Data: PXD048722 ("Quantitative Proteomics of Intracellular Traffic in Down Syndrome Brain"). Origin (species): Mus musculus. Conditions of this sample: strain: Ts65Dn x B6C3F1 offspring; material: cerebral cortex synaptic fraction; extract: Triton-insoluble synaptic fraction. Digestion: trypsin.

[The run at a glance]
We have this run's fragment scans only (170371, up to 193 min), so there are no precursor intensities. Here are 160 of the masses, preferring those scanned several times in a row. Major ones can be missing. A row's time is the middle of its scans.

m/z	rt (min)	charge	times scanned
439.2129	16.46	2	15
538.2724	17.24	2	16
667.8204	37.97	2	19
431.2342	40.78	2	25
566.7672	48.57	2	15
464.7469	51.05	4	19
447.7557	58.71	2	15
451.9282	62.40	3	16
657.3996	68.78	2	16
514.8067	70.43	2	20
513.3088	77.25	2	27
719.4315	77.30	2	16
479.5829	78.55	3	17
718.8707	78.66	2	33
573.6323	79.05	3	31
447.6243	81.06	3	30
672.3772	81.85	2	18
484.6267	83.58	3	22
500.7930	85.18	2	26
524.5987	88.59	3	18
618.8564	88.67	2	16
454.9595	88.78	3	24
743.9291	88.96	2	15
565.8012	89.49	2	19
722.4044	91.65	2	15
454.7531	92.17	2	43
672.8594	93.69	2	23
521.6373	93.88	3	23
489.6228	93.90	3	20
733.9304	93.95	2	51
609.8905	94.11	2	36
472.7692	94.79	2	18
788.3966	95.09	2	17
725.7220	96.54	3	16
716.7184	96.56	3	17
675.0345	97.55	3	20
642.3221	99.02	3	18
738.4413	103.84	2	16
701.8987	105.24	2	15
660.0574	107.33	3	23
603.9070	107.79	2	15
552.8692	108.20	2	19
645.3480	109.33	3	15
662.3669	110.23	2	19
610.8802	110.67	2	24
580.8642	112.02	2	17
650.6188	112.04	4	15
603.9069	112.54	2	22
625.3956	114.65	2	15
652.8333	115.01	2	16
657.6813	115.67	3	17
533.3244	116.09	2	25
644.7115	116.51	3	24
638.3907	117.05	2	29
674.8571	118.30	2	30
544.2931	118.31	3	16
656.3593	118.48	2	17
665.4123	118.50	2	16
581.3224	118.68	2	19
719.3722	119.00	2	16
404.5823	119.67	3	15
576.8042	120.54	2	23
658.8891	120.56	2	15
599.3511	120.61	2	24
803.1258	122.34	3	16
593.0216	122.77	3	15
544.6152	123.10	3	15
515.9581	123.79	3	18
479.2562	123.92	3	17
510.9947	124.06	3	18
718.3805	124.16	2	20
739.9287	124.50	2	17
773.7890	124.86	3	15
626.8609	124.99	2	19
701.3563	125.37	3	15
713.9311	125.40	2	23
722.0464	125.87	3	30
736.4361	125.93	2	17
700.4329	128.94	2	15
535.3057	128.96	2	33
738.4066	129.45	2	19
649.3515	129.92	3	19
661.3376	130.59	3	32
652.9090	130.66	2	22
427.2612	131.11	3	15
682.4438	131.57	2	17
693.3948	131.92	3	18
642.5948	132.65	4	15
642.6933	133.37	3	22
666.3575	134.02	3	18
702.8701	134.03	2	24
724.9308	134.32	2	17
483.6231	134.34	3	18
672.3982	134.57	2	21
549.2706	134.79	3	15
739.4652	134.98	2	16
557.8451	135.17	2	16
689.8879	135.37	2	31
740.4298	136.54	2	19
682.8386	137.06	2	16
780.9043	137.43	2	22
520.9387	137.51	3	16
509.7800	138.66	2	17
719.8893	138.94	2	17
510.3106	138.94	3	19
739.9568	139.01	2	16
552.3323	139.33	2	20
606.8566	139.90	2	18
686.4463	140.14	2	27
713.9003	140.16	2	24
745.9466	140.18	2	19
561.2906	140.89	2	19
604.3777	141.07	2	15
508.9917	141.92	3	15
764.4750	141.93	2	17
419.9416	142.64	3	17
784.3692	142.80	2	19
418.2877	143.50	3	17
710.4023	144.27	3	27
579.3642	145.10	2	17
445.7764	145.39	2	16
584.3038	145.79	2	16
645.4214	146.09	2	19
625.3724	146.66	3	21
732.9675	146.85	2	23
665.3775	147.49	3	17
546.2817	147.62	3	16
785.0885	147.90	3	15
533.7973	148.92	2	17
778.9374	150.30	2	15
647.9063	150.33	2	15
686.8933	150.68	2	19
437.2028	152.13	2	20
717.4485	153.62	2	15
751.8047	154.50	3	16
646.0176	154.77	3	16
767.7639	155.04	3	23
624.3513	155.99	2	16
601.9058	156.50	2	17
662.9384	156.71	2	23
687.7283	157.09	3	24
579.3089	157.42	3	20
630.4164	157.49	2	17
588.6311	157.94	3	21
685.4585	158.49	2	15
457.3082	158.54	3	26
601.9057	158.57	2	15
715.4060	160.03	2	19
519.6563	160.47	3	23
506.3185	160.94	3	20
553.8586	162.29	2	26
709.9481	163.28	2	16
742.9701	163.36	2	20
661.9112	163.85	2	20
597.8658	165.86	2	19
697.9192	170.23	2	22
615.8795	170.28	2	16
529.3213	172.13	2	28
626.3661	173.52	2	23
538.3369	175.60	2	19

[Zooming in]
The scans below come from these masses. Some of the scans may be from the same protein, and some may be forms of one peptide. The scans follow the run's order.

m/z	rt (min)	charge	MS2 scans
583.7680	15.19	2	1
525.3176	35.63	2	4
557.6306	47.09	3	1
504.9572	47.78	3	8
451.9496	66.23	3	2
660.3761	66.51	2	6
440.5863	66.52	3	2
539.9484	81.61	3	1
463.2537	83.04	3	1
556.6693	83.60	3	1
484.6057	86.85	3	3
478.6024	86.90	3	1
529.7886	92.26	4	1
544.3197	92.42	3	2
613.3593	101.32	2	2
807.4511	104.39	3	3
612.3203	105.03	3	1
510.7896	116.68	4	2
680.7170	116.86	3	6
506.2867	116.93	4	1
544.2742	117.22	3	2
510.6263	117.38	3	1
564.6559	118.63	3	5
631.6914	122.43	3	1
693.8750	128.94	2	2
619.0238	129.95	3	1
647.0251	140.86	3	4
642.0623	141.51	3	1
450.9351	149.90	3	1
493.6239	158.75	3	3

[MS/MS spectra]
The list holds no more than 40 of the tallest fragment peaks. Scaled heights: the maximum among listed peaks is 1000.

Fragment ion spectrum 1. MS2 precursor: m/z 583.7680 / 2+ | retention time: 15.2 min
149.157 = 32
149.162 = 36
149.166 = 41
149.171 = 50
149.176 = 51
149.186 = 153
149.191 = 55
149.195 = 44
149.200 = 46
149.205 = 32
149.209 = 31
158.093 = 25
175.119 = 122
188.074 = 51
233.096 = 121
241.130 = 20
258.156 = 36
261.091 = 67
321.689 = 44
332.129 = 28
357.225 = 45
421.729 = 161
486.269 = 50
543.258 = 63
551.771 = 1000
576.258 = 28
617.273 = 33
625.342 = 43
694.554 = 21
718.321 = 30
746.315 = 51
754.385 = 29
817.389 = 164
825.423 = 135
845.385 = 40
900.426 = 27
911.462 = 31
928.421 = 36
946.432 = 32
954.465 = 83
Ions assigned: y1 +R 175.119; b2 +ME 261.091; b3 +A 332.129; b5 +ER 617.273; b6 +E 746.315; b7 +V 845.385; y1-17 158.093; y2-64 258.156; y3-64 357.225; y4-64 486.269; b8-64 928.421; a2 233.096; a6 718.321; a7 817.389; precursor-64^2 551.771
ID: MEAEREVM[Oxidation]R
Estimated confidence: strong
Protein: Complexin-1 (Cplx1, P63040)

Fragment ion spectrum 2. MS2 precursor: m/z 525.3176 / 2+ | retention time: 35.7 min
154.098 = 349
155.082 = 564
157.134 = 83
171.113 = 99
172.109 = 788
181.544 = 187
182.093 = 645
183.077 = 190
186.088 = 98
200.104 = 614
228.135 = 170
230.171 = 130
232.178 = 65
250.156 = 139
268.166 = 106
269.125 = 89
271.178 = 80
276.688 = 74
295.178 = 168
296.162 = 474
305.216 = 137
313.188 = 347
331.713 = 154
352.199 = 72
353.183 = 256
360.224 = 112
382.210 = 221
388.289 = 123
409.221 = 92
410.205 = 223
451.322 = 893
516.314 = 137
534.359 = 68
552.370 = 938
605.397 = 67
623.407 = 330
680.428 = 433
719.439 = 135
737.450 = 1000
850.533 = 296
Ions assigned: y1 +K[TMTpro] 451.322; y2 +T 552.370; y3 +A 623.407; y4 +G 680.428; y5 +G 737.450; y6 +L 850.533; b2 +QA 200.104; b3 +L 313.188; y2-18 534.359; y3-18 605.397; y4-18^2 331.713; y5-18 719.439; y5-18^2 360.224; b2-18 182.093; b2-17 183.077; b3-18 295.178; b3-17 296.162; b4-18 352.199; b4-17 353.183; b5-18 409.221; b5-17 410.205; a2 172.109; precursor-18^2 516.314; int. LG 171.113; int. GGA 186.088; int. LGG 228.135; tag ion 305.216
ID: QALGGATK[TMTpro]
Estimated confidence: very strong
Protein: Complexin-1 (Cplx1, P63040) (or a close relative)

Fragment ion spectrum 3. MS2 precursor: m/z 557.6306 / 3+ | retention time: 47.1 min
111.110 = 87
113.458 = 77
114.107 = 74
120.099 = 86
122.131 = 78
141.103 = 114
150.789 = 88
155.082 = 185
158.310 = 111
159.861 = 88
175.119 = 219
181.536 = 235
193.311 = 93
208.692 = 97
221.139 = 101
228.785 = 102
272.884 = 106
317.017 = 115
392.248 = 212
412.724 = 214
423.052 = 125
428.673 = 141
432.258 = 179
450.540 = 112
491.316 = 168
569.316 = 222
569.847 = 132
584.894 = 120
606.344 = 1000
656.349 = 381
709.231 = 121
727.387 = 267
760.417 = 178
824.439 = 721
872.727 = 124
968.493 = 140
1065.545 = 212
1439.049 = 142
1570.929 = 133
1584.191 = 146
Ions assigned: y1 +R 175.119; y4 +SGL 432.258; y5 +H 569.316; y6 +S 656.349; y7 +A 727.387; y8 +P 824.439; y8^2 412.724; y10 +GS 968.493; y11 +P 1065.545; b1 +[TMTpro]-S 392.248; b2 +V 491.316; b3 +D 606.344; b5 +PG 760.417; int. PG 155.082
ID: [TMTpro]-SVDPGSPASHSGLR
Estimated confidence: very strong
Protein: Na(+)/H(+) exchange regulatory cofactor NHE-RF2 (Nherf2, Q9JHL1)

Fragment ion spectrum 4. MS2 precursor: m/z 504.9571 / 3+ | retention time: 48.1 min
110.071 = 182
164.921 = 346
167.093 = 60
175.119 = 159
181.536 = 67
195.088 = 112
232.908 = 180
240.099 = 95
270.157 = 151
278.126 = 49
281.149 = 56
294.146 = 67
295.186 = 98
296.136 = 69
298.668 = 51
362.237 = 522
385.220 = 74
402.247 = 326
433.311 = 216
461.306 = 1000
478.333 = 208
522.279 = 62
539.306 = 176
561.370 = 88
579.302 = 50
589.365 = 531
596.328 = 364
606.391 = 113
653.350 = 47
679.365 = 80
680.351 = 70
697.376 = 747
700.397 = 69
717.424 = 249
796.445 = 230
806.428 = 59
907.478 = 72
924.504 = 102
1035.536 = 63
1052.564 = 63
Ions assigned: y1 +R 175.119; y4 +GGL 402.247; y5 +H 539.306; y5^2 270.157; y6 +G 596.328; y6^2 298.668; y7 +T 697.376; y8 +V 796.445; y9 +Q 924.504; y10 +Q 1052.564; b1 +[TMTpro]-G 362.237; b2 +V 461.306; b3 +Q 589.365; b4 +Q 717.424; y4-17 385.220; y5-17 522.279; y6-17 579.302; y7-18 679.365; y7-17 680.351; y9-17 907.478; y10-17 1035.536; b4-17 700.397; a2 433.311; a3 561.370; int. GH-28 167.093; int. GH 195.088; int. TGH-18 278.126; int. TGH 296.136; imm. H 110.071
ID: [TMTpro]-GVQQVTGHGGLR
Estimated confidence: very strong
Protein: NADH dehydrogenase [ubiquinone] 1 alpha subcomplex subunit 12 (Ndufa12, Q7TMF3)

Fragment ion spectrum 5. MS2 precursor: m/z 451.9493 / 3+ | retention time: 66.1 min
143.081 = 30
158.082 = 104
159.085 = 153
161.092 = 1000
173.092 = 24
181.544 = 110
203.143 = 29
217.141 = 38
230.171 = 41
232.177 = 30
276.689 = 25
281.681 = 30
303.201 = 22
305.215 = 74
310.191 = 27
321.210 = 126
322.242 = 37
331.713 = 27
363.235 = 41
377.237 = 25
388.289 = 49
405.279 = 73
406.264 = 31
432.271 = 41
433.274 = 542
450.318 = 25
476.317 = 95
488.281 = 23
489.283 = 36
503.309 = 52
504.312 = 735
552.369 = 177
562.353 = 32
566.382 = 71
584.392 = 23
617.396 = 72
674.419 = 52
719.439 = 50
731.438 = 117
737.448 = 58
Compared with scan 2, this peptide measures about 304.21 Da heavier. Shared peaks include scan 2's y2 and y5. Shifted by that mass: that scan's b2 to 504.312, b3 to 617.396.
Ions assigned: y2 +TK[TMTpro] 552.369; y2^2 276.689; y5 +GGA 737.448; b1 +[TMTpro]-Q 433.274; b2 +A 504.312; b3 +L 617.396; b4 +G 674.419; b5 +G 731.438; y3-18^2 303.201; y4-18^2 331.713; y5-18 719.439; a1 405.279; a2 476.317; int. AT 173.092; tag ion 305.215
ID: [TMTpro]-QALGGATK[TMTpro]
Estimated confidence: very strong
Protein: Complexin-1 (Cplx1, P63040) (or a close relative)

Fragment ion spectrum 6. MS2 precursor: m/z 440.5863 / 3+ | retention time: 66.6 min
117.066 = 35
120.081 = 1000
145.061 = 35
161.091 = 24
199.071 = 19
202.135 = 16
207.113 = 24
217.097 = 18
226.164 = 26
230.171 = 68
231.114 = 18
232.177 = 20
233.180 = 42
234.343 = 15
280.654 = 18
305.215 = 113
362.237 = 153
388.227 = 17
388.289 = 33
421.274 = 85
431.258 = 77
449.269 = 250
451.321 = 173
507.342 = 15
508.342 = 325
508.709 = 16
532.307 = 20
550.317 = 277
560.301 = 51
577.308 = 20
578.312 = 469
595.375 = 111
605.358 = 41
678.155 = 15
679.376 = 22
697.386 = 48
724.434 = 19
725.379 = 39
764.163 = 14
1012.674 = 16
Ions assigned: y1 +K[TMTpro] 451.321; y1^2 226.164; y2 +G 508.342; y3 +S 595.375; b1 +[TMTpro]-G 362.237; b2 +S 449.269; b3 +E 578.312; b4 +F 725.379; y4-18 724.434; b2-18 431.258; b3-18 560.301; a2 421.274; a3 550.317; a4 697.386; int. SG-28 117.066; int. SG 145.061; imm. F 120.081; tag ion 305.215
ID: [TMTpro]-GSEFSGK[TMTpro]
Estimated confidence: strong
Protein: Receptor-type tyrosine-protein phosphatase zeta (Ptprz1, B9EKR1)

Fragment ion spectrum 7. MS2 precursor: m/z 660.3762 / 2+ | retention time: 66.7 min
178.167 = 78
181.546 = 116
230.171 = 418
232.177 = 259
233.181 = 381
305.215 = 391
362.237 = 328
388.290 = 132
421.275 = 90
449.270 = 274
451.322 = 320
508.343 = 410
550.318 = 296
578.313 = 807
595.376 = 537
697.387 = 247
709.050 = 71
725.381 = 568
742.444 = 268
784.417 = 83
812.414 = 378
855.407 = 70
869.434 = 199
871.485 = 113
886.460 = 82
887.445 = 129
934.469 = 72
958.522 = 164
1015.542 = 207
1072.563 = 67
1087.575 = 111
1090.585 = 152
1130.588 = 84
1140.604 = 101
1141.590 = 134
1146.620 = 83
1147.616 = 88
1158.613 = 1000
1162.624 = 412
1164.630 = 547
Same neutral mass as scan 6, at another charge and at about the same time. Shared peaks include that scan's b1, b2, b3, b4, y1, y2 and y3.
Ions assigned: y1 +K[TMTpro] 451.322; y2 +G 508.343; y3 +S 595.376; y4 +F 742.444; y5 +E 871.485; y6 +S 958.522; b1 +[TMTpro]-G 362.237; b2 +S 449.270; b3 +E 578.313; b4 +F 725.381; b5 +S 812.414; b6 +G 869.434; a2 421.275; a3 550.318; a4 697.387; a5 784.417; tag ion 305.215
ID: [TMTpro]-GSEFSGK[TMTpro]
Estimated confidence: very strong
Protein: Receptor-type tyrosine-protein phosphatase zeta (Ptprz1, B9EKR1)

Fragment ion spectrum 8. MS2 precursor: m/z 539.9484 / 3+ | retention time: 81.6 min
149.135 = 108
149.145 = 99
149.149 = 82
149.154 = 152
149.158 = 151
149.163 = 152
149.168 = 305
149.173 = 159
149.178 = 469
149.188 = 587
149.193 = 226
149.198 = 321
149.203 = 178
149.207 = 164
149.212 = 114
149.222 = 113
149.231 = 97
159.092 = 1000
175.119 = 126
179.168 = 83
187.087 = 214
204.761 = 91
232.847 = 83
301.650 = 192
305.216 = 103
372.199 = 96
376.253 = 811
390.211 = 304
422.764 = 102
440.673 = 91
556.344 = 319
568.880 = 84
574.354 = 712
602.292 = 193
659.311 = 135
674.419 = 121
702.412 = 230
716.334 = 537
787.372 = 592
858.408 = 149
Ions assigned: y1 +R 175.119; y3 +QS 390.211; y5 +PD 602.292; y5^2 301.650; y6 +G 659.311; y7 +G 716.334; y8 +A 787.372; y9 +A 858.408; b1 +[TMTpro]-A 376.253; b3 +PT 574.354; y3-18 372.199; b3-18 556.344; imm. W 159.092; tag ion 305.216
ID: [TMTpro]-APTWAAGGPDQSR
Estimated confidence: very strong
Protein: Glutamate receptor interacting protein 2 (Grip2, G3XA20)

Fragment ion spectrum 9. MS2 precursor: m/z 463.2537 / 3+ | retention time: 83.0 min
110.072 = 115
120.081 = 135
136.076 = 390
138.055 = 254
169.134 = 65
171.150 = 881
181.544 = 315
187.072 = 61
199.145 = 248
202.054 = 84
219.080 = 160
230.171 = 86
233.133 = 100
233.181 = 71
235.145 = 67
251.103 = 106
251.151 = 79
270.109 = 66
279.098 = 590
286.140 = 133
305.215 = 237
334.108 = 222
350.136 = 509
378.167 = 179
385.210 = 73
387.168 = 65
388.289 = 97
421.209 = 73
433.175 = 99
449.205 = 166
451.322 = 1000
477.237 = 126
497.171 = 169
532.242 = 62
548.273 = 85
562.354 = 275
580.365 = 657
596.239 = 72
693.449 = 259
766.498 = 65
Ions assigned: y1 +K[TMTpro] 451.322; y2 +E 580.365; y3 +I 693.449; b2 +VV 199.145; b4 +YD 477.237; b5 +A 548.273; y2-18 562.354; a2 171.150; int. DA 187.072; int. AM[Oxidation] 219.080; int. YD-28 251.103; int. YD 279.098; int. DAM[Oxidation] 334.108; int. YDA 350.136; int. VYD 378.167; int. VYDA 449.205; int. YDAM[Oxidation] 497.171; imm. Y 136.076; tag ion 305.215
ID: VVYDAM[Oxidation]IEK[TMTpro]
Estimated confidence: very strong
Protein: Receptor-type tyrosine-protein phosphatase zeta (Ptprz1, B9EKR1)

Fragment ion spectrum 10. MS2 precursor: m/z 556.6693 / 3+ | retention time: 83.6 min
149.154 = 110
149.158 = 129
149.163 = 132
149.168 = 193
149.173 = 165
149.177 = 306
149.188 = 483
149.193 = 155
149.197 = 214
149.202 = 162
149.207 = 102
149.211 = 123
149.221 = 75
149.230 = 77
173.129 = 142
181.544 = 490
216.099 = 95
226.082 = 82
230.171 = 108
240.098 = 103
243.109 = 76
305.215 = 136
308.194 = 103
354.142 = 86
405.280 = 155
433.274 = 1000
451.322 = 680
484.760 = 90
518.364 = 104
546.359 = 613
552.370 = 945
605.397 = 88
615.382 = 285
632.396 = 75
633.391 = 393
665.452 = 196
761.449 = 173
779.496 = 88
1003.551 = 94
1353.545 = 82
Ions assigned: y1 +K[TMTpro] 451.322; y2 +T 552.370; y3 +L 665.452; y4 +N 779.496; b1 +[TMTpro]-Q 433.274; b2 +L 546.359; b3 +S 633.391; b4 +Q 761.449; b6 +QN 1003.551; b3-18 615.382; a1 405.280; a2 518.364; a3 605.397; int. SQ 216.099; int. QN 243.109; tag ion 305.215
ID: [TMTpro]-QLSQQNLTK[TMTpro]
Estimated confidence: very strong
Protein: Adenomatous polyposis coli protein (Apc, Q61315)

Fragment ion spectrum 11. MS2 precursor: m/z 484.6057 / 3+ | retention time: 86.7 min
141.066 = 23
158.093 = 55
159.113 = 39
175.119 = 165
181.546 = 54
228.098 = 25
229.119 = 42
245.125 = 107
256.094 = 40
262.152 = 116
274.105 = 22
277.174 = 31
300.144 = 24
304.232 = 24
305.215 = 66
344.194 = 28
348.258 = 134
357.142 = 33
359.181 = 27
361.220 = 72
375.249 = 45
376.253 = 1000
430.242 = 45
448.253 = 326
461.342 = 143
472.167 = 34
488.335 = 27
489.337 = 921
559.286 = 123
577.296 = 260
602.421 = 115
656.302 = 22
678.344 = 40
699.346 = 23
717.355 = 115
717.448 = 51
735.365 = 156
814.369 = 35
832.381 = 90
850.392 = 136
Ions assigned: y1 +R 175.119; y2 +S 262.152; y3 +V 361.220; y4 +S 448.253; y5 +E 577.296; y6 +T 678.344; y7 +G 735.365; y8 +D 850.392; b1 +[TMTpro]-A 376.253; b2 +I 489.337; b3 +I 602.421; b4 +D 717.448; y1-17 158.093; y2-17 245.125; y3-17 344.194; y4-18 430.242; y5-18 559.286; y7-18 717.355; y7-18^2 359.181; y8-18 832.381; a1 348.258; a2 461.342; int. ID 229.119; int. DGT-18 256.094; int. DGT 274.105; tag ion 305.215
ID: [TMTpro]-AIIDGTESVSR
Estimated confidence: very strong
Protein: Receptor-type tyrosine-protein phosphatase zeta (Ptprz1, B9EKR1)

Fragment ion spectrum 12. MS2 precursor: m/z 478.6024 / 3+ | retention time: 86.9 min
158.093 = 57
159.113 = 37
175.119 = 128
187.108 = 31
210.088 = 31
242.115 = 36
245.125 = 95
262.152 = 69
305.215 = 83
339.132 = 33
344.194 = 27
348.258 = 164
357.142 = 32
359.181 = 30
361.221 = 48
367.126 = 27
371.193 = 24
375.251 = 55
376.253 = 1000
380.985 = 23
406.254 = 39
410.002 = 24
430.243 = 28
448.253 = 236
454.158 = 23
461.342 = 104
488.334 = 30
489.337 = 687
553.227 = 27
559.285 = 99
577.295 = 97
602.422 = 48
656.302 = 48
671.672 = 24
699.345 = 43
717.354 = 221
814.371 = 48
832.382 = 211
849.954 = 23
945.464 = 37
Relative to scan 11, this peptide measures about 18.01 Da lighter. Shared peaks include that scan's b1, b2, b3, y1, y2, y3, y4 and y5. Moved by the same mass: scan 11's y7 to 717.354, y8 to 832.382.
Ions assigned: y1 +R 175.119; y2 +S 262.152; y3 +V 361.221; y4 +S 448.253; y5 +E 577.295; y7 +GT[Dehydrated] 717.354; y7^2 359.181; y8 +D 832.382; y9 +I 945.464; b1 +[TMTpro]-A 376.253; b2 +I 489.337; b3 +I 602.422; y1-17 158.093; y2-17 245.125; y3-17 344.194; y4-18 430.243; y5-18 559.285; y7-18 699.345; y8-18 814.371; a1 348.258; a2 461.342; int. SV-28 159.113; int. SV 187.108; int. GT[Dehydrated]ES 357.142; tag ion 305.215
ID: [TMTpro]-AIIDGT[Dehydrated]ESVSR
Estimated confidence: strong
Protein: Receptor-type tyrosine-protein phosphatase zeta (Ptprz1, B9EKR1)

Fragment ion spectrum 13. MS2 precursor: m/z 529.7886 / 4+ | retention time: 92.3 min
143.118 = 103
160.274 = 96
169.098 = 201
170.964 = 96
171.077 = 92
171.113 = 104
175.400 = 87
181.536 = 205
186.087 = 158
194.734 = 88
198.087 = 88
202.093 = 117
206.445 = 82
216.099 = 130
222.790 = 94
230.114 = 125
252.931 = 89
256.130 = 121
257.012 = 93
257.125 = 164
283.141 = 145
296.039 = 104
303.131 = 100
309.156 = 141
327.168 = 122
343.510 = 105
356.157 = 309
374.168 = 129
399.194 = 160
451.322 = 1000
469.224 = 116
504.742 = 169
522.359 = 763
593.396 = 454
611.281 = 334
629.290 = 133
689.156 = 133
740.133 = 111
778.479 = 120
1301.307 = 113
Ions assigned: y1 +K[TMTpro] 451.322; y2 +A 522.359; y3 +A 593.396; y5 +GQ 778.479; b2 +QS 216.099; b3 +S 303.131; b4 +A 374.168; b7 +PAS 629.290; b2-18 198.087; b4-18 356.157; b7-18 611.281; int. GL-28 143.118; int. AP 169.098; int. GL 171.113; int. GQ 186.087; int. AAS 230.114; int. SAP 256.130; int. AGQ 257.125; int. SAPA 327.168
ID: QSSAPASPAASAAGLAGQAAK[TMTpro]
Estimated confidence: strong
Protein: Calcium/calmodulin-dependent protein kinase II gamma (Camk2g, A0A286YCW8)

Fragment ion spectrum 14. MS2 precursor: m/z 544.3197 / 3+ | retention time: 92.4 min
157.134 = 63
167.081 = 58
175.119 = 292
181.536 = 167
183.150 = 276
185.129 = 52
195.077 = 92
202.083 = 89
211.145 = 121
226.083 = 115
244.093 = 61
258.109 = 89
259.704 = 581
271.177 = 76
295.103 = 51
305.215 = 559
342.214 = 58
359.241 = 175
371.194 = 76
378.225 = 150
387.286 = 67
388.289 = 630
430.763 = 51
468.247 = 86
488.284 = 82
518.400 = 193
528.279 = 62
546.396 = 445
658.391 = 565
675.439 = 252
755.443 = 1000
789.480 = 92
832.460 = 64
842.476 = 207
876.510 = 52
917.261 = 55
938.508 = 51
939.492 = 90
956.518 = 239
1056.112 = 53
Ions assigned: y1 +R 175.119; y3 +AL 359.241; y4 +E 488.284; y6 +LG 658.391; y7 +P 755.443; y7^2 378.225; y8 +S 842.476; y9 +N 956.518; b2 +K[TMTpro]L 546.396; b3 +E 675.439; b4 +N 789.480; b5 +S 876.510; y2-17 271.177; y3-17 342.214; y5-17 528.279; y9-18 938.508; y9-17 939.492; a2 518.400; int. AL-28 157.134; int. PL-28 183.150; int. AL 185.129; int. NS 202.083; int. PL 211.145; int. EN-18 226.083; int. EN 244.093; int. GEA 258.109; int. LGEA 371.194; int. PLGEA 468.247; tag ion 305.215
ID: K[TMTpro]LENSPLGEALR
Estimated confidence: moderate
Competing matches: [TMTpro]-KLENSPLGEALR - very weak
The doubt is over which residue is modified.
Protein: OCIA domain-containing protein 1 (Ociad1, Q9CRD0)

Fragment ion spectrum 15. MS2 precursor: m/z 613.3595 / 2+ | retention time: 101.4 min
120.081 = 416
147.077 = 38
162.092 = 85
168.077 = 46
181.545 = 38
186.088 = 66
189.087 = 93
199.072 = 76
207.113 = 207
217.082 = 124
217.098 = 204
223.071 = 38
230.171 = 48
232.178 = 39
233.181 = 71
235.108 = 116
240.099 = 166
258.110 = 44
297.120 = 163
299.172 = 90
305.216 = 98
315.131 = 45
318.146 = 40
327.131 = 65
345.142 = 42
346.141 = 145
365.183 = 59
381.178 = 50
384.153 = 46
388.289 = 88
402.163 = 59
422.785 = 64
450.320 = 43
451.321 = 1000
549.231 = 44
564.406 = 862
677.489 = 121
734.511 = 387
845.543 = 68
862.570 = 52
Ions assigned: y1 +K[TMTpro] 451.321; y2 +L 564.406; y3 +L 677.489; y4 +G 734.511; y5 +Q 862.570; b2 +FS 235.108; b5 +EQG 549.231; y5-17 845.543; b2-18 217.098; b3-18 346.141; a2 207.113; int. QG 186.088; int. SE-28 189.087; int. SE-18 199.072; int. SE 217.082; int. EQ-18 240.099; int. EQ 258.110; int. EQG-18 297.120; int. QGL 299.172; int. EQG 315.131; int. SEQ-18 327.131; int. SEQ 345.142; int. SEQG 402.163; imm. F 120.081; tag ion 305.216
ID: FSEQGLLK[TMTpro]
Estimated confidence: very strong
Protein: Receptor-type tyrosine-protein phosphatase zeta (Ptprz1, B9EKR1)

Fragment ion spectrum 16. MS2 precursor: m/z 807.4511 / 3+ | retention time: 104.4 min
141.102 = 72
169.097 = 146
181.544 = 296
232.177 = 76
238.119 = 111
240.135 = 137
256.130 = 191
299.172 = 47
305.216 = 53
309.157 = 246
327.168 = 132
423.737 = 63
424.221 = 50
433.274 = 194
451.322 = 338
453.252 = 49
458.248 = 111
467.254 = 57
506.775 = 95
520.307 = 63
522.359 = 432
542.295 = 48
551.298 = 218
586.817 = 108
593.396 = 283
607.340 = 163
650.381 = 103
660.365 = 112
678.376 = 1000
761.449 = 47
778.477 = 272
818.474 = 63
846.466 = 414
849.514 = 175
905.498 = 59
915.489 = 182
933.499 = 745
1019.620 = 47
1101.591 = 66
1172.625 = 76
Against scan 13, this peptide measures about 304.21 Da heavier. Shared peaks include scan 13's y1, y2, y3 and y5. Moved by the same mass: scan 13's b2 to 520.307, b3 to 607.340, b4 to 678.376, b7 to 933.499.
Ions assigned: y1 +K[TMTpro] 451.322; y2 +A 522.359; y3 +A 593.396; y5 +GQ 778.477; y6 +A 849.514; y8 +GL 1019.620; b1 +[TMTpro]-Q 433.274; b2 +S 520.307; b3 +S 607.340; b4 +A 678.376; b6 +PA 846.466; b7 +S 933.499; b9 +PA 1101.591; b10 +A 1172.625; y5-17 761.449; b4-18 660.365; b7-18 915.489; a4 650.381; a6 818.474; a7 905.498; int. AP-28 141.102; int. AP 169.097; int. SAP-18 238.119; int. APA 240.135; int. SAP 256.130; int. GLAG 299.172; int. SAPA 327.168; int. PASPA 424.221; tag ion 305.216
ID: [TMTpro]-QSSAPASPAASAAGLAGQAAK[TMTpro]
Estimated confidence: very strong
Protein: Calcium/calmodulin-dependent protein kinase II gamma (Camk2g, A0A286YCW8)

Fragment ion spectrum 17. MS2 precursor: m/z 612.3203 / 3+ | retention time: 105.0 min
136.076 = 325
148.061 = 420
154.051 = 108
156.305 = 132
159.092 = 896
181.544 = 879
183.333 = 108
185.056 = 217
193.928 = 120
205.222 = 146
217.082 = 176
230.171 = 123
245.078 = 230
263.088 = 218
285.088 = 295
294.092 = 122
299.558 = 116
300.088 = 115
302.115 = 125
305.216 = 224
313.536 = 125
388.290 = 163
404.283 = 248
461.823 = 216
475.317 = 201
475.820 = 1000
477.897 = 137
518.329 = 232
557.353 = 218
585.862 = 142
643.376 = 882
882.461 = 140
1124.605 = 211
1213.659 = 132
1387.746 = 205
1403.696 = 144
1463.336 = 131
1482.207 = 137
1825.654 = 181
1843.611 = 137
Ions assigned: y1 +E 148.061; y2 +D 263.088; y9^3 477.897; b1 +[TMTpro]-V 404.283; b2 +N 518.329; b3^2 +K[TMTpro] 475.820; b4^2 +Y 557.353; b5^2 +G 585.862; b6^2 +D 643.376; y2-18 245.078; int. DT 217.082; int. WD 302.115; imm. Y 136.076; imm. W 159.092; tag ion 305.216
ID: [TMTpro]-VNK[TMTpro]YGDTWDE
Estimated confidence: very strong
Protein: OCIA domain-containing protein 1 (Ociad1, Q9CRD0)

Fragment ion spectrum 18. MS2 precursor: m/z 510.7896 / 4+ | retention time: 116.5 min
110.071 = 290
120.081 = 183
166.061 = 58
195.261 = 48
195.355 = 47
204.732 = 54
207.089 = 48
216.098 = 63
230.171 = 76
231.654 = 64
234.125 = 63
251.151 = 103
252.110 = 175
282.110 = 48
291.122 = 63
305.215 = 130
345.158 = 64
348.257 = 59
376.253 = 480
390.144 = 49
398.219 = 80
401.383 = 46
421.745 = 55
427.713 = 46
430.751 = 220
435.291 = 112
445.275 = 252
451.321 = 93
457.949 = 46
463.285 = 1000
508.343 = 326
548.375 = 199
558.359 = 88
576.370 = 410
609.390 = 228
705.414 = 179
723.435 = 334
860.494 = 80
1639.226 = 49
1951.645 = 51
Ions assigned: y1 +K[TMTpro] 451.321; y2 +G 508.343; y3 +T 609.390; y4 +N 723.435; y5 +H 860.494; y5^2 430.751; b1 +[TMTpro]-A 376.253; b2 +S 463.285; b3 +L 576.370; b4 +E 705.414; y5-18^2 421.745; b2-18 445.275; b3-18 558.359; a1 348.257; a2 435.291; a3 548.375; int. NT 216.098; int. IH 251.151; int. HN 252.110; int. FIH 398.219; imm. H 110.071; imm. F 120.081; tag ion 305.215
ID: [TMTpro]-ASLENTFIHNTGK[TMTpro]
Estimated confidence: very strong
Protein: Receptor-type tyrosine-protein phosphatase zeta (Ptprz1, B9EKR1)

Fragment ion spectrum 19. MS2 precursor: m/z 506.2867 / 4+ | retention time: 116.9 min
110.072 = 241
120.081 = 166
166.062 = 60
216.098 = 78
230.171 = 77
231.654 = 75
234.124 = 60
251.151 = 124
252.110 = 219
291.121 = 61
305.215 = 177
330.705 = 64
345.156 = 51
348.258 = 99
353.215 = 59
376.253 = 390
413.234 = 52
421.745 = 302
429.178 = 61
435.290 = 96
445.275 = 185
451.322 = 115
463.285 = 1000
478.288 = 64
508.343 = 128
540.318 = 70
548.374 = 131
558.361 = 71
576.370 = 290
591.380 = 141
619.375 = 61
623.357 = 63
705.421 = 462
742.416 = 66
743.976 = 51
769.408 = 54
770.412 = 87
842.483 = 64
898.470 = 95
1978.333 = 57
Against scan 18, this peptide measures about 18.01 Da lighter. The peaks in common include that scan's b1, b2, b3, y1 and y2. Moved by the same mass, divided by the ion's charge: that scan's y3 to 591.380, y5 to 842.483, y5^2 to 421.745.
Ions assigned: y1 +K[TMTpro] 451.322; y2 +G 508.343; y3 +T[Dehydrated] 591.380; y4^2 +N 353.215; y5 +H 842.483; y5^2 421.745; y6^2 +I 478.288; b1 +[TMTpro]-A 376.253; b2 +S 463.285; b3 +L 576.370; y5-17^2 413.234; b2-18 445.275; b3-18 558.361; a1 348.258; a2 435.290; a3 548.374; int. NT 216.098; int. IH 251.151; int. HN 252.110; imm. H 110.072; imm. F 120.081; tag ion 305.215
ID: [TMTpro]-ASLENTFIHNT[Dehydrated]GK[TMTpro]
Estimated confidence: strong
Protein: Receptor-type tyrosine-protein phosphatase zeta (Ptprz1, B9EKR1)

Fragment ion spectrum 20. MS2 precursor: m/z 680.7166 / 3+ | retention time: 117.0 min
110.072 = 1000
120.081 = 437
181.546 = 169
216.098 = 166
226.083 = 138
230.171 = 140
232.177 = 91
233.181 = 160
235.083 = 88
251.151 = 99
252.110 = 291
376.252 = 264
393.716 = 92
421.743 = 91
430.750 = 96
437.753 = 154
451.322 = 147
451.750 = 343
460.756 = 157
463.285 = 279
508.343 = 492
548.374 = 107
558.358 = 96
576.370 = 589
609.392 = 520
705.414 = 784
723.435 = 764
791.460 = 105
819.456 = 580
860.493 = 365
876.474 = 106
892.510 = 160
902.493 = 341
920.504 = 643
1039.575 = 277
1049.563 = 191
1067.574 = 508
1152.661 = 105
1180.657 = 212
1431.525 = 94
The same neutral mass as scan 18, in a different charge state. Shared peaks include scan 18's b3, b4, y1, y2, y3, y4, y5 and y5^2.
Ions assigned: y1 +K[TMTpro] 451.322; y2 +G 508.343; y3 +T 609.392; y4 +N 723.435; y5 +H 860.493; y5^2 430.750; b1 +[TMTpro]-A 376.252; b2 +S 463.285; b3 +L 576.370; b4 +E 705.414; b5 +N 819.456; b6 +T 920.504; b7 +F 1067.574; b8 +I 1180.657; y5-18^2 421.743; b3-18 558.358; b6-18 902.493; b7-18 1049.563; a3 548.374; a5 791.460; a6 892.510; a7 1039.575; a8 1152.661; int. NT 216.098; int. IH 251.151; int. HN 252.110; imm. H 110.072; imm. F 120.081
ID: [TMTpro]-ASLENTFIHNTGK[TMTpro]
Estimated confidence: very strong
Protein: Receptor-type tyrosine-protein phosphatase zeta (Ptprz1, B9EKR1)

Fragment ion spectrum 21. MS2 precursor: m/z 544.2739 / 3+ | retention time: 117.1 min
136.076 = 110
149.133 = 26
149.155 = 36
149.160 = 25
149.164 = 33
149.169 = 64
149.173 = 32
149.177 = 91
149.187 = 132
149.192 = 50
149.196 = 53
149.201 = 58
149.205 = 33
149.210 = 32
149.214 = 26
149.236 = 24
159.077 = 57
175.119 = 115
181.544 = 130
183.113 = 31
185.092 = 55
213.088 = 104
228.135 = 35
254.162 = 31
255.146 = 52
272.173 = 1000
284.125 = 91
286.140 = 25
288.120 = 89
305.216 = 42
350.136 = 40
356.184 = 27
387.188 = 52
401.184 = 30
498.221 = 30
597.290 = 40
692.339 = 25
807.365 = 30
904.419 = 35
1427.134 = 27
Ions assigned: y1 +R 175.119; y2 +P 272.173; y6 692.339; y7 +D 807.365; y8 +P 904.419; b2 +TG 159.077; b3 +E 288.120; b4 +V 387.188; y2-18 254.162; y2-17 255.146; b6-17 597.290; int. PD-28 185.092; int. PD 213.088; int. LN 228.135; int. PDA 284.125; int. GEV 286.140; int. DAY 350.136; imm. Y 136.076
ID: TGEVLNIPDAYADPR
Estimated confidence: very strong
Protein: cAMP and cAMP-inhibited cGMP 3',5'-cyclic phosphodiesterase 10A (Pde10a, Q8CA95)

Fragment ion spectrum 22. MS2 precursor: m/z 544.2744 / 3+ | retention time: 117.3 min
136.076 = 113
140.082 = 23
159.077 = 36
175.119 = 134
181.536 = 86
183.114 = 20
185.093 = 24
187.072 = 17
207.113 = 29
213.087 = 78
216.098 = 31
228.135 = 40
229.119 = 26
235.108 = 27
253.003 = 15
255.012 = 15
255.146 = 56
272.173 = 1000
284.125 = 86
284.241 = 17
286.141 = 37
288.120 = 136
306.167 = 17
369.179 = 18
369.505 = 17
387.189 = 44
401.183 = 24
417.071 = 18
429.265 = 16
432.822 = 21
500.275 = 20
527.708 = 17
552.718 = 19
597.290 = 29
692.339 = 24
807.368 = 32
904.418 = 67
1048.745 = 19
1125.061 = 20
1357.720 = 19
The same precursor as scan 21 and at about the same time. Shared peaks include that scan's b2, b3, b4, y1, y2, y6, y7 and y8.
Ions assigned: y1 +R 175.119; y2 +P 272.173; y6 692.339; y7 +D 807.368; y8 +P 904.418; b2 +TG 159.077; b3 +E 288.120; b4 +V 387.189; b5 +L 500.275; y2-17 255.146; b4-18 369.179; b6-17 597.290; int. PD-28 185.093; int. GE 187.072; int. AY-28 207.113; int. PD 213.087; int. LN 228.135; int. EV 229.119; int. AY 235.108; int. PDA 284.125; int. GEV 286.141; imm. Y 136.076
ID: TGEVLNIPDAYADPR
Estimated confidence: very strong
Protein: cAMP and cAMP-inhibited cGMP 3',5'-cyclic phosphodiesterase 10A (Pde10a, Q8CA95)

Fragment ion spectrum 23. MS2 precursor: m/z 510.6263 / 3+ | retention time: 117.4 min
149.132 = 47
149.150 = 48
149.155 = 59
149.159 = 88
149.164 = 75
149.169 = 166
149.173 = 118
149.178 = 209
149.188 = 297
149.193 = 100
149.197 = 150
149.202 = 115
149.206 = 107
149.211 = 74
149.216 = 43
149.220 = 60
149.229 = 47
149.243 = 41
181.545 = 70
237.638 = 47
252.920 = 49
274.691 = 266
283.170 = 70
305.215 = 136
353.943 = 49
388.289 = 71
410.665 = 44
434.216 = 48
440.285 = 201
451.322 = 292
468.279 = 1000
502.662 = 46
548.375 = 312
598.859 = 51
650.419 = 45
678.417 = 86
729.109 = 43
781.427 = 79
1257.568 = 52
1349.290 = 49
Ions assigned: y1 +K[TMTpro] 451.322; y2 +P 548.375; y2^2 274.691; b1 +[TMTpro]-Y 468.279; b3 +PI 678.417; b4 +C 781.427; a1 440.285; a3 650.419; tag ion 305.215
ID: [TMTpro]-YPICNSPK[TMTpro]
Estimated confidence: very strong
Protein: Receptor-type tyrosine-protein phosphatase zeta (Ptprz1, B9EKR1)

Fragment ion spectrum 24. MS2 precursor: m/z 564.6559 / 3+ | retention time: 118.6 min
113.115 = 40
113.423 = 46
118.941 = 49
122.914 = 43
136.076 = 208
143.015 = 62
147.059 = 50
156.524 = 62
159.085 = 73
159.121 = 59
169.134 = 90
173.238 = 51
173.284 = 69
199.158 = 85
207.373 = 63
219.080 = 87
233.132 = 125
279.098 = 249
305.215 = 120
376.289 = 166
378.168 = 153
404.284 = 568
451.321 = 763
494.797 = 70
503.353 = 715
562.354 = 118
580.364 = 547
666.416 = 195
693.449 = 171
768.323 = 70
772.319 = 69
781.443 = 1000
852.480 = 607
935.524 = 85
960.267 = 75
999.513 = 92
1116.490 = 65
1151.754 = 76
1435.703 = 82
Compared with scan 9, this peptide measures about 304.21 Da heavier. The peaks in common include scan 9's y1, y2 and y3. Shifted by that mass: that scan's b2 to 503.353, b4 to 781.443, b5 to 852.480.
Ions assigned: y1 +K[TMTpro] 451.321; y2 +E 580.364; y3 +I 693.449; b1 +[TMTpro]-V 404.284; b2 +V 503.353; b3 +Y 666.416; b4 +D 781.443; b5 +A 852.480; b6 +M[Oxidation] 999.513; y2-18 562.354; b6-64 935.524; a1 376.289; int. AM[Oxidation] 219.080; int. YD 279.098; int. VYD 378.168; imm. Y 136.076; tag ion 305.215
ID: [TMTpro]-VVYDAM[Oxidation]IEK[TMTpro]
Estimated confidence: very strong
Protein: Receptor-type tyrosine-protein phosphatase zeta (Ptprz1, B9EKR1)

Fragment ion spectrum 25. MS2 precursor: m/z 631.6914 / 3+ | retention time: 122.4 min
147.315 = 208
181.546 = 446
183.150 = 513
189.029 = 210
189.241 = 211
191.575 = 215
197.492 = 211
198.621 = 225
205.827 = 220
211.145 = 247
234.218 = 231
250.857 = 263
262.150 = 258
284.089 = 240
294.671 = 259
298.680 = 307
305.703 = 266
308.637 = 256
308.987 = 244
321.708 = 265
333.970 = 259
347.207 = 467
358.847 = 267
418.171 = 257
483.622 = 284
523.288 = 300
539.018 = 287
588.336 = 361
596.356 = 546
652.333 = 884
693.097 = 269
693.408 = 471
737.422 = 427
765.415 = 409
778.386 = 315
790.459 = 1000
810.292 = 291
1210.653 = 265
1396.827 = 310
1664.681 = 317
Ions assigned: y5 596.356; y5^2 298.680; y6 +P 693.408; y6^2 347.207; y7 +P 790.459; b2 +[TMTpro]-AM[Oxidation] 523.288; b3 +E 652.333; b4 +I 765.415; b3-64 588.336; a4 737.422
ID: [TMTpro]-AM[Oxidation]EIPLQPPPPVQR
Estimated confidence: strong
Protein: Golgi reassembly-stacking protein 1 (Gorasp1, Q91X51)

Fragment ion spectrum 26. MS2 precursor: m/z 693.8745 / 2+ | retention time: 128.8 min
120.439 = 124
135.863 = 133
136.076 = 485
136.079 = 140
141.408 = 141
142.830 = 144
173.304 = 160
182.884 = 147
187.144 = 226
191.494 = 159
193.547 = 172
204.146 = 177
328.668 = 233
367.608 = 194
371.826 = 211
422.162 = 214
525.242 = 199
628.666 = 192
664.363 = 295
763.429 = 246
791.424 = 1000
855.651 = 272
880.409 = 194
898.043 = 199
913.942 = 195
Ions assigned: nothing assigned
ID: no peptide assigned

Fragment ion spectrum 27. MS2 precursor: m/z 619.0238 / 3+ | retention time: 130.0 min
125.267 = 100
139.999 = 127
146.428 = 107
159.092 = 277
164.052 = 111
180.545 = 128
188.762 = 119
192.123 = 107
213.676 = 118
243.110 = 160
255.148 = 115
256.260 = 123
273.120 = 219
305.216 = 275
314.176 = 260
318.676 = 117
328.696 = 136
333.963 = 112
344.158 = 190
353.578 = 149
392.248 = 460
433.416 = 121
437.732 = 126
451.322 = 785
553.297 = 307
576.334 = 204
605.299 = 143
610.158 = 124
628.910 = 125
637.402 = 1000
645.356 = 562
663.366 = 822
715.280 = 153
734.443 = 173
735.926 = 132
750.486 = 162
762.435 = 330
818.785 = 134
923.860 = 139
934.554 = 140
Ions assigned: y1 +K[TMTpro] 451.322; y2 +W 637.402; y3 +L 750.486; b1 +[TMTpro]-S 392.248; b3 +PS 576.334; b4 +S 663.366; b5 +V 762.435; b4-18 645.356; a5 734.443; int. GNA 243.110; int. TGN 273.120; int. TGNA 344.158; imm. W 159.092; tag ion 305.216
ID: [TMTpro]-SPSSVTGNALWK[TMTpro]
Estimated confidence: very strong
Protein: Telomeric repeat-binding factor 2-interacting protein 1 (Terf2ip, Q91VL8)

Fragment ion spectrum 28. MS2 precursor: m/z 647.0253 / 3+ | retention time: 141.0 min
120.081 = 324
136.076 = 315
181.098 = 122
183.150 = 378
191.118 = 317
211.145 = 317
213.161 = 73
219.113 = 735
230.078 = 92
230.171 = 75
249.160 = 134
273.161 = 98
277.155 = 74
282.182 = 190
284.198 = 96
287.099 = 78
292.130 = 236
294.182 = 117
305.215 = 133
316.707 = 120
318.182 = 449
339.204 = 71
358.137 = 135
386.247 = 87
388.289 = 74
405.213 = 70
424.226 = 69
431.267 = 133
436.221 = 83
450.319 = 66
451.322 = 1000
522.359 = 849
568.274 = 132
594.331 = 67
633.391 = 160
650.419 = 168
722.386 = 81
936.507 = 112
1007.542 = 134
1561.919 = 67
Ions assigned: y1 +K[TMTpro] 451.322; y2 +A 522.359; y3 +Q 650.419; y6 +GND 936.507; y7 +A 1007.542; b2 +FA 219.113; b3 +V 318.182; b4 +L 431.267; b5 +Y 594.331; b6 +Q 722.386; y3-17 633.391; a2 191.118; int. PL-28 183.150; int. PL 211.145; int. VL 213.161; int. ND 230.078; int. LY-28 249.160; int. LY 277.155; int. PLA 282.182; int. AVL 284.198; int. GND 287.099; int. YQ 292.130; int. QPL 339.204; int. NDQ 358.137; int. LYQ 405.213; int. PLAGND 568.274; imm. F 120.081; imm. Y 136.076; tag ion 305.215
ID: FAVLYQPLAGNDQAK[TMTpro]
Estimated confidence: very strong
Protein: Receptor-type tyrosine-protein phosphatase zeta (Ptprz1, B9EKR1)

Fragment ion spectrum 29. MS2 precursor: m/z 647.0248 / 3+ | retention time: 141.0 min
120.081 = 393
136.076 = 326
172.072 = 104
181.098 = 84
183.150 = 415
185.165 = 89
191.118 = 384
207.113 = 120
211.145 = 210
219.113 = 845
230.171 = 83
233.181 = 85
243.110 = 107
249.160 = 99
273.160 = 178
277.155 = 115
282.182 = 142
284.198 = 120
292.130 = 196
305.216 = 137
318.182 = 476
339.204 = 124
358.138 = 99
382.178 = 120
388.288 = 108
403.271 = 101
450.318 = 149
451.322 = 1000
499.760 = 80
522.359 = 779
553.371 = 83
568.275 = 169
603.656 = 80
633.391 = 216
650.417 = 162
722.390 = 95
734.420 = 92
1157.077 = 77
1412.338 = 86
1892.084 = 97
Same precursor as scan 28 and at about the same time. Shared peaks include that scan's b2, b3, b6, y1, y2 and y3.
Ions assigned: y1 +K[TMTpro] 451.322; y2 +A 522.359; y3 +Q 650.417; b2 +FA 219.113; b3 +V 318.182; b6 +LYQ 722.390; y3-17 633.391; a2 191.118; int. GN 172.072; int. PL-28 183.150; int. PL 211.145; int. AGN 243.110; int. LY-28 249.160; int. LY 277.155; int. PLA 282.182; int. AVL 284.198; int. YQ 292.130; int. QPL 339.204; int. NDQ 358.138; int. PLAGND 568.275; imm. F 120.081; imm. Y 136.076; tag ion 305.216
ID: FAVLYQPLAGNDQAK[TMTpro]
Estimated confidence: strong
Protein: Receptor-type tyrosine-protein phosphatase zeta (Ptprz1, B9EKR1)

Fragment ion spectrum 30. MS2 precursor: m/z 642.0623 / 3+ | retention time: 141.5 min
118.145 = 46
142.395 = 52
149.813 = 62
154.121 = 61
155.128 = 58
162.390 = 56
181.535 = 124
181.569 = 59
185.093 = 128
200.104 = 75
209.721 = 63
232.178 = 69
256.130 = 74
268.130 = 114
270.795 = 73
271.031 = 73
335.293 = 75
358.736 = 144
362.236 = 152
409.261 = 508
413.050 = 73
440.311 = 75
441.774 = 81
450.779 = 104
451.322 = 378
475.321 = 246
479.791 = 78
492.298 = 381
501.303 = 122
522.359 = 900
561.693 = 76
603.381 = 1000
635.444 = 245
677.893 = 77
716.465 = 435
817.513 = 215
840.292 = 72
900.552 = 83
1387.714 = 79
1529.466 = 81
Ions assigned: y1 +K[TMTpro] 451.322; y2 +A 522.359; y3 +I 635.444; b1 +[TMTpro]-G 362.236; b2 +L 475.321; b3 +Q 603.381; b4 +I 716.465; b5 +T 817.513; y5-17^2 409.261; b6-18 900.552; int. AQ 200.104
ID: [TMTpro]-GLQITTTAAQIAK[TMTpro]
Estimated confidence: very strong
Protein: Adenomatous polyposis coli protein (Apc, Q61315)

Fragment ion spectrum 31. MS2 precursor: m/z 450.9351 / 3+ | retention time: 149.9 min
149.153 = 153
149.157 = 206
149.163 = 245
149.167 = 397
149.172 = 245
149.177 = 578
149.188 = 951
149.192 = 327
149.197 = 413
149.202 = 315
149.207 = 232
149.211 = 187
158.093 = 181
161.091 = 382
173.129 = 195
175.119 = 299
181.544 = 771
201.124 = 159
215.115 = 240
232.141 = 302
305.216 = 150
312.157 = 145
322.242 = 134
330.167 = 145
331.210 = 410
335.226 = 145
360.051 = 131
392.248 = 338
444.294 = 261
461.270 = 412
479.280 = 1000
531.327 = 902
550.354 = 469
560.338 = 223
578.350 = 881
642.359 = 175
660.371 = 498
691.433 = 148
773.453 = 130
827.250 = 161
Ions assigned: y1 +R 175.119; y2 +G 232.141; y3 +V 331.210; y4 +L 444.294; y5 +S 531.327; y6 +E 660.371; y7 +L 773.453; b1 +[TMTpro]-S 392.248; b2 +S 479.280; b3 +V 578.350; b4 +L 691.433; y1-17 158.093; y2-17 215.115; y6-18 642.359; b2-18 461.270; b3-18 560.338; a3 550.354; int. SL-28 173.129; int. SL 201.124; int. LES-18 312.157; int. LES 330.167; tag ion 305.216
ID: [TMTpro]-SSVLESLVGR
Estimated confidence: very strong
Protein: Dynamin-1-like protein (Dnm1l, Q8K1M6)

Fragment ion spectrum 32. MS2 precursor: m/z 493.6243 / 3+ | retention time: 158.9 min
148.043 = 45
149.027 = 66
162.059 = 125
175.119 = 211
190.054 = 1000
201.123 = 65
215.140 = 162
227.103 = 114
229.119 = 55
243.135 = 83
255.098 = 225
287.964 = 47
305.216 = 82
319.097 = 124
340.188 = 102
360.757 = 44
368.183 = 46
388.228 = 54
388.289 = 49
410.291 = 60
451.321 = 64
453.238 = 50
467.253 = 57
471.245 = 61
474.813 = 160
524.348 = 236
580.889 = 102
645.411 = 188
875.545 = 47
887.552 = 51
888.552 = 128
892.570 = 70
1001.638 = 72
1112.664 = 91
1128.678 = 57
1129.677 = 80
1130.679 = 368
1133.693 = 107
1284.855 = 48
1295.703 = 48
Ions assigned: y1 +R 175.119; y3^2 +LK[TMTpro] 360.757; y4^2 +V 410.291; y5^2 +E 474.813; y6^2 +V 524.348; y7^2 +L 580.889; y8^2 +E 645.411; b1 +[Acetyl]-M[Oxidation] 190.054; b2 +E 319.097; b2-64 255.098; b3-64 368.183; b4-64 467.253; a1 162.059; int. VE-28 201.123; int. EL-28 215.140; int. VE 229.119; int. EL 243.135; int. ELVE 471.245; tag ion 305.216
ID: [Acetyl]-M[Oxidation]ELVEVLK[TMTpro]R
Estimated confidence: very strong
Protein: NADH dehydrogenase [ubiquinone] 1 alpha subcomplex subunit 12 (Ndufa12, Q7TMF3)

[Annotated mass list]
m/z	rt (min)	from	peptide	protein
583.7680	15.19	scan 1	MEAEREVM[Oxidation]R	Cplx1
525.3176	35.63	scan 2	QALGGATK[TMTpro]	Cplx1 (or a close relative)
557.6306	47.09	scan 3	[TMTpro]-SVDPGSPASHSGLR	Nherf2
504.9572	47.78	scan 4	[TMTpro]-GVQQVTGHGGLR	Ndufa12
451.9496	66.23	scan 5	[TMTpro]-QALGGATK[TMTpro]	Cplx1 (or a close relative)
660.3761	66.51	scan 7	[TMTpro]-GSEFSGK[TMTpro]	Ptprz1
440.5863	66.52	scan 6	[TMTpro]-GSEFSGK[TMTpro]	Ptprz1
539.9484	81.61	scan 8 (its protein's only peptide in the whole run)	[TMTpro]-APTWAAGGPDQSR	Grip2 (rests on one peptide)
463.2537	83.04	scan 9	VVYDAM[Oxidation]IEK[TMTpro]	Ptprz1
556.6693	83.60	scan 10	[TMTpro]-QLSQQNLTK[TMTpro]	Apc
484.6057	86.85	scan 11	[TMTpro]-AIIDGTESVSR	Ptprz1
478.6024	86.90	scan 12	[TMTpro]-AIIDGT[Dehydrated]ESVSR	Ptprz1
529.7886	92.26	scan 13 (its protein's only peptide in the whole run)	QSSAPASPAASAAGLAGQAAK[TMTpro]	Camk2g (rests on one peptide)
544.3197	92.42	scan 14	K[TMTpro]LENSPLGEALR (site uncertain)	Ociad1
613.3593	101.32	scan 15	FSEQGLLK[TMTpro]	Ptprz1
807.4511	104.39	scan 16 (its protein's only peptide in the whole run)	[TMTpro]-QSSAPASPAASAAGLAGQAAK[TMTpro]	Camk2g (rests on one peptide)
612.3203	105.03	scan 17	[TMTpro]-VNK[TMTpro]YGDTWDE	Ociad1
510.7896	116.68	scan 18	[TMTpro]-ASLENTFIHNTGK[TMTpro]	Ptprz1
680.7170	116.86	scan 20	[TMTpro]-ASLENTFIHNTGK[TMTpro]	Ptprz1
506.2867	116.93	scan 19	[TMTpro]-ASLENTFIHNT[Dehydrated]GK[TMTpro]	Ptprz1
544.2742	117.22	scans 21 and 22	TGEVLNIPDAYADPR	Pde10a
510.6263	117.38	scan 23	[TMTpro]-YPICNSPK[TMTpro]	Ptprz1
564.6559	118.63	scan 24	[TMTpro]-VVYDAM[Oxidation]IEK[TMTpro]	Ptprz1
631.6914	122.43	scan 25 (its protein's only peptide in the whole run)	[TMTpro]-AM[Oxidation]EIPLQPPPPVQR	Gorasp1 (rests on one peptide)
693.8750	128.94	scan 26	unassigned	-
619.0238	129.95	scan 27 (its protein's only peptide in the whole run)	[TMTpro]-SPSSVTGNALWK[TMTpro]	Terf2ip (rests on one peptide)
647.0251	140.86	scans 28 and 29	FAVLYQPLAGNDQAK[TMTpro]	Ptprz1
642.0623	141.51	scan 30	[TMTpro]-GLQITTTAAQIAK[TMTpro]	Apc
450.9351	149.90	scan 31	[TMTpro]-SSVLESLVGR	Dnm1l
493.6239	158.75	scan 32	[Acetyl]-M[Oxidation]ELVEVLK[TMTpro]R	Ndufa12

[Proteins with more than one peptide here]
- Scans 1, 2 and 5: 2 peptides of Complexin-1 (Cplx1, P63040). These scans cover residues 7-14 and 55-63 of its 134 residues. 1 of the peptides could also come from a close relative.
- Scans 4 and 32: 2 peptides of NADH dehydrogenase [ubiquinone] 1 alpha subcomplex subunit 12 (Ndufa12, Q7TMF3). These scans cover residues 1-21 of its 145 residues.
- Scans 6, 7, 9, 11, 12, 15, 18, 19, 20, 23, 24, 28 and 29: 7 peptides of Receptor-type tyrosine-protein phosphatase zeta (Ptprz1, B9EKR1). These scans cover residues 53-60, 88-100, 195-205, 337-360, 486-492 and 1276-1283 of its 2312 residues.
- Scans 10 and 30: 2 peptides of Adenomatous polyposis coli protein (Apc, Q61315). These scans cover residues 875-887 and 2372-2380 of its 2845 residues.
- Scans 14 and 17: 2 peptides of OCIA domain-containing protein 1 (Ociad1, Q9CRD0). These scans cover residues 104-115 and 238-247 of its 247 residues.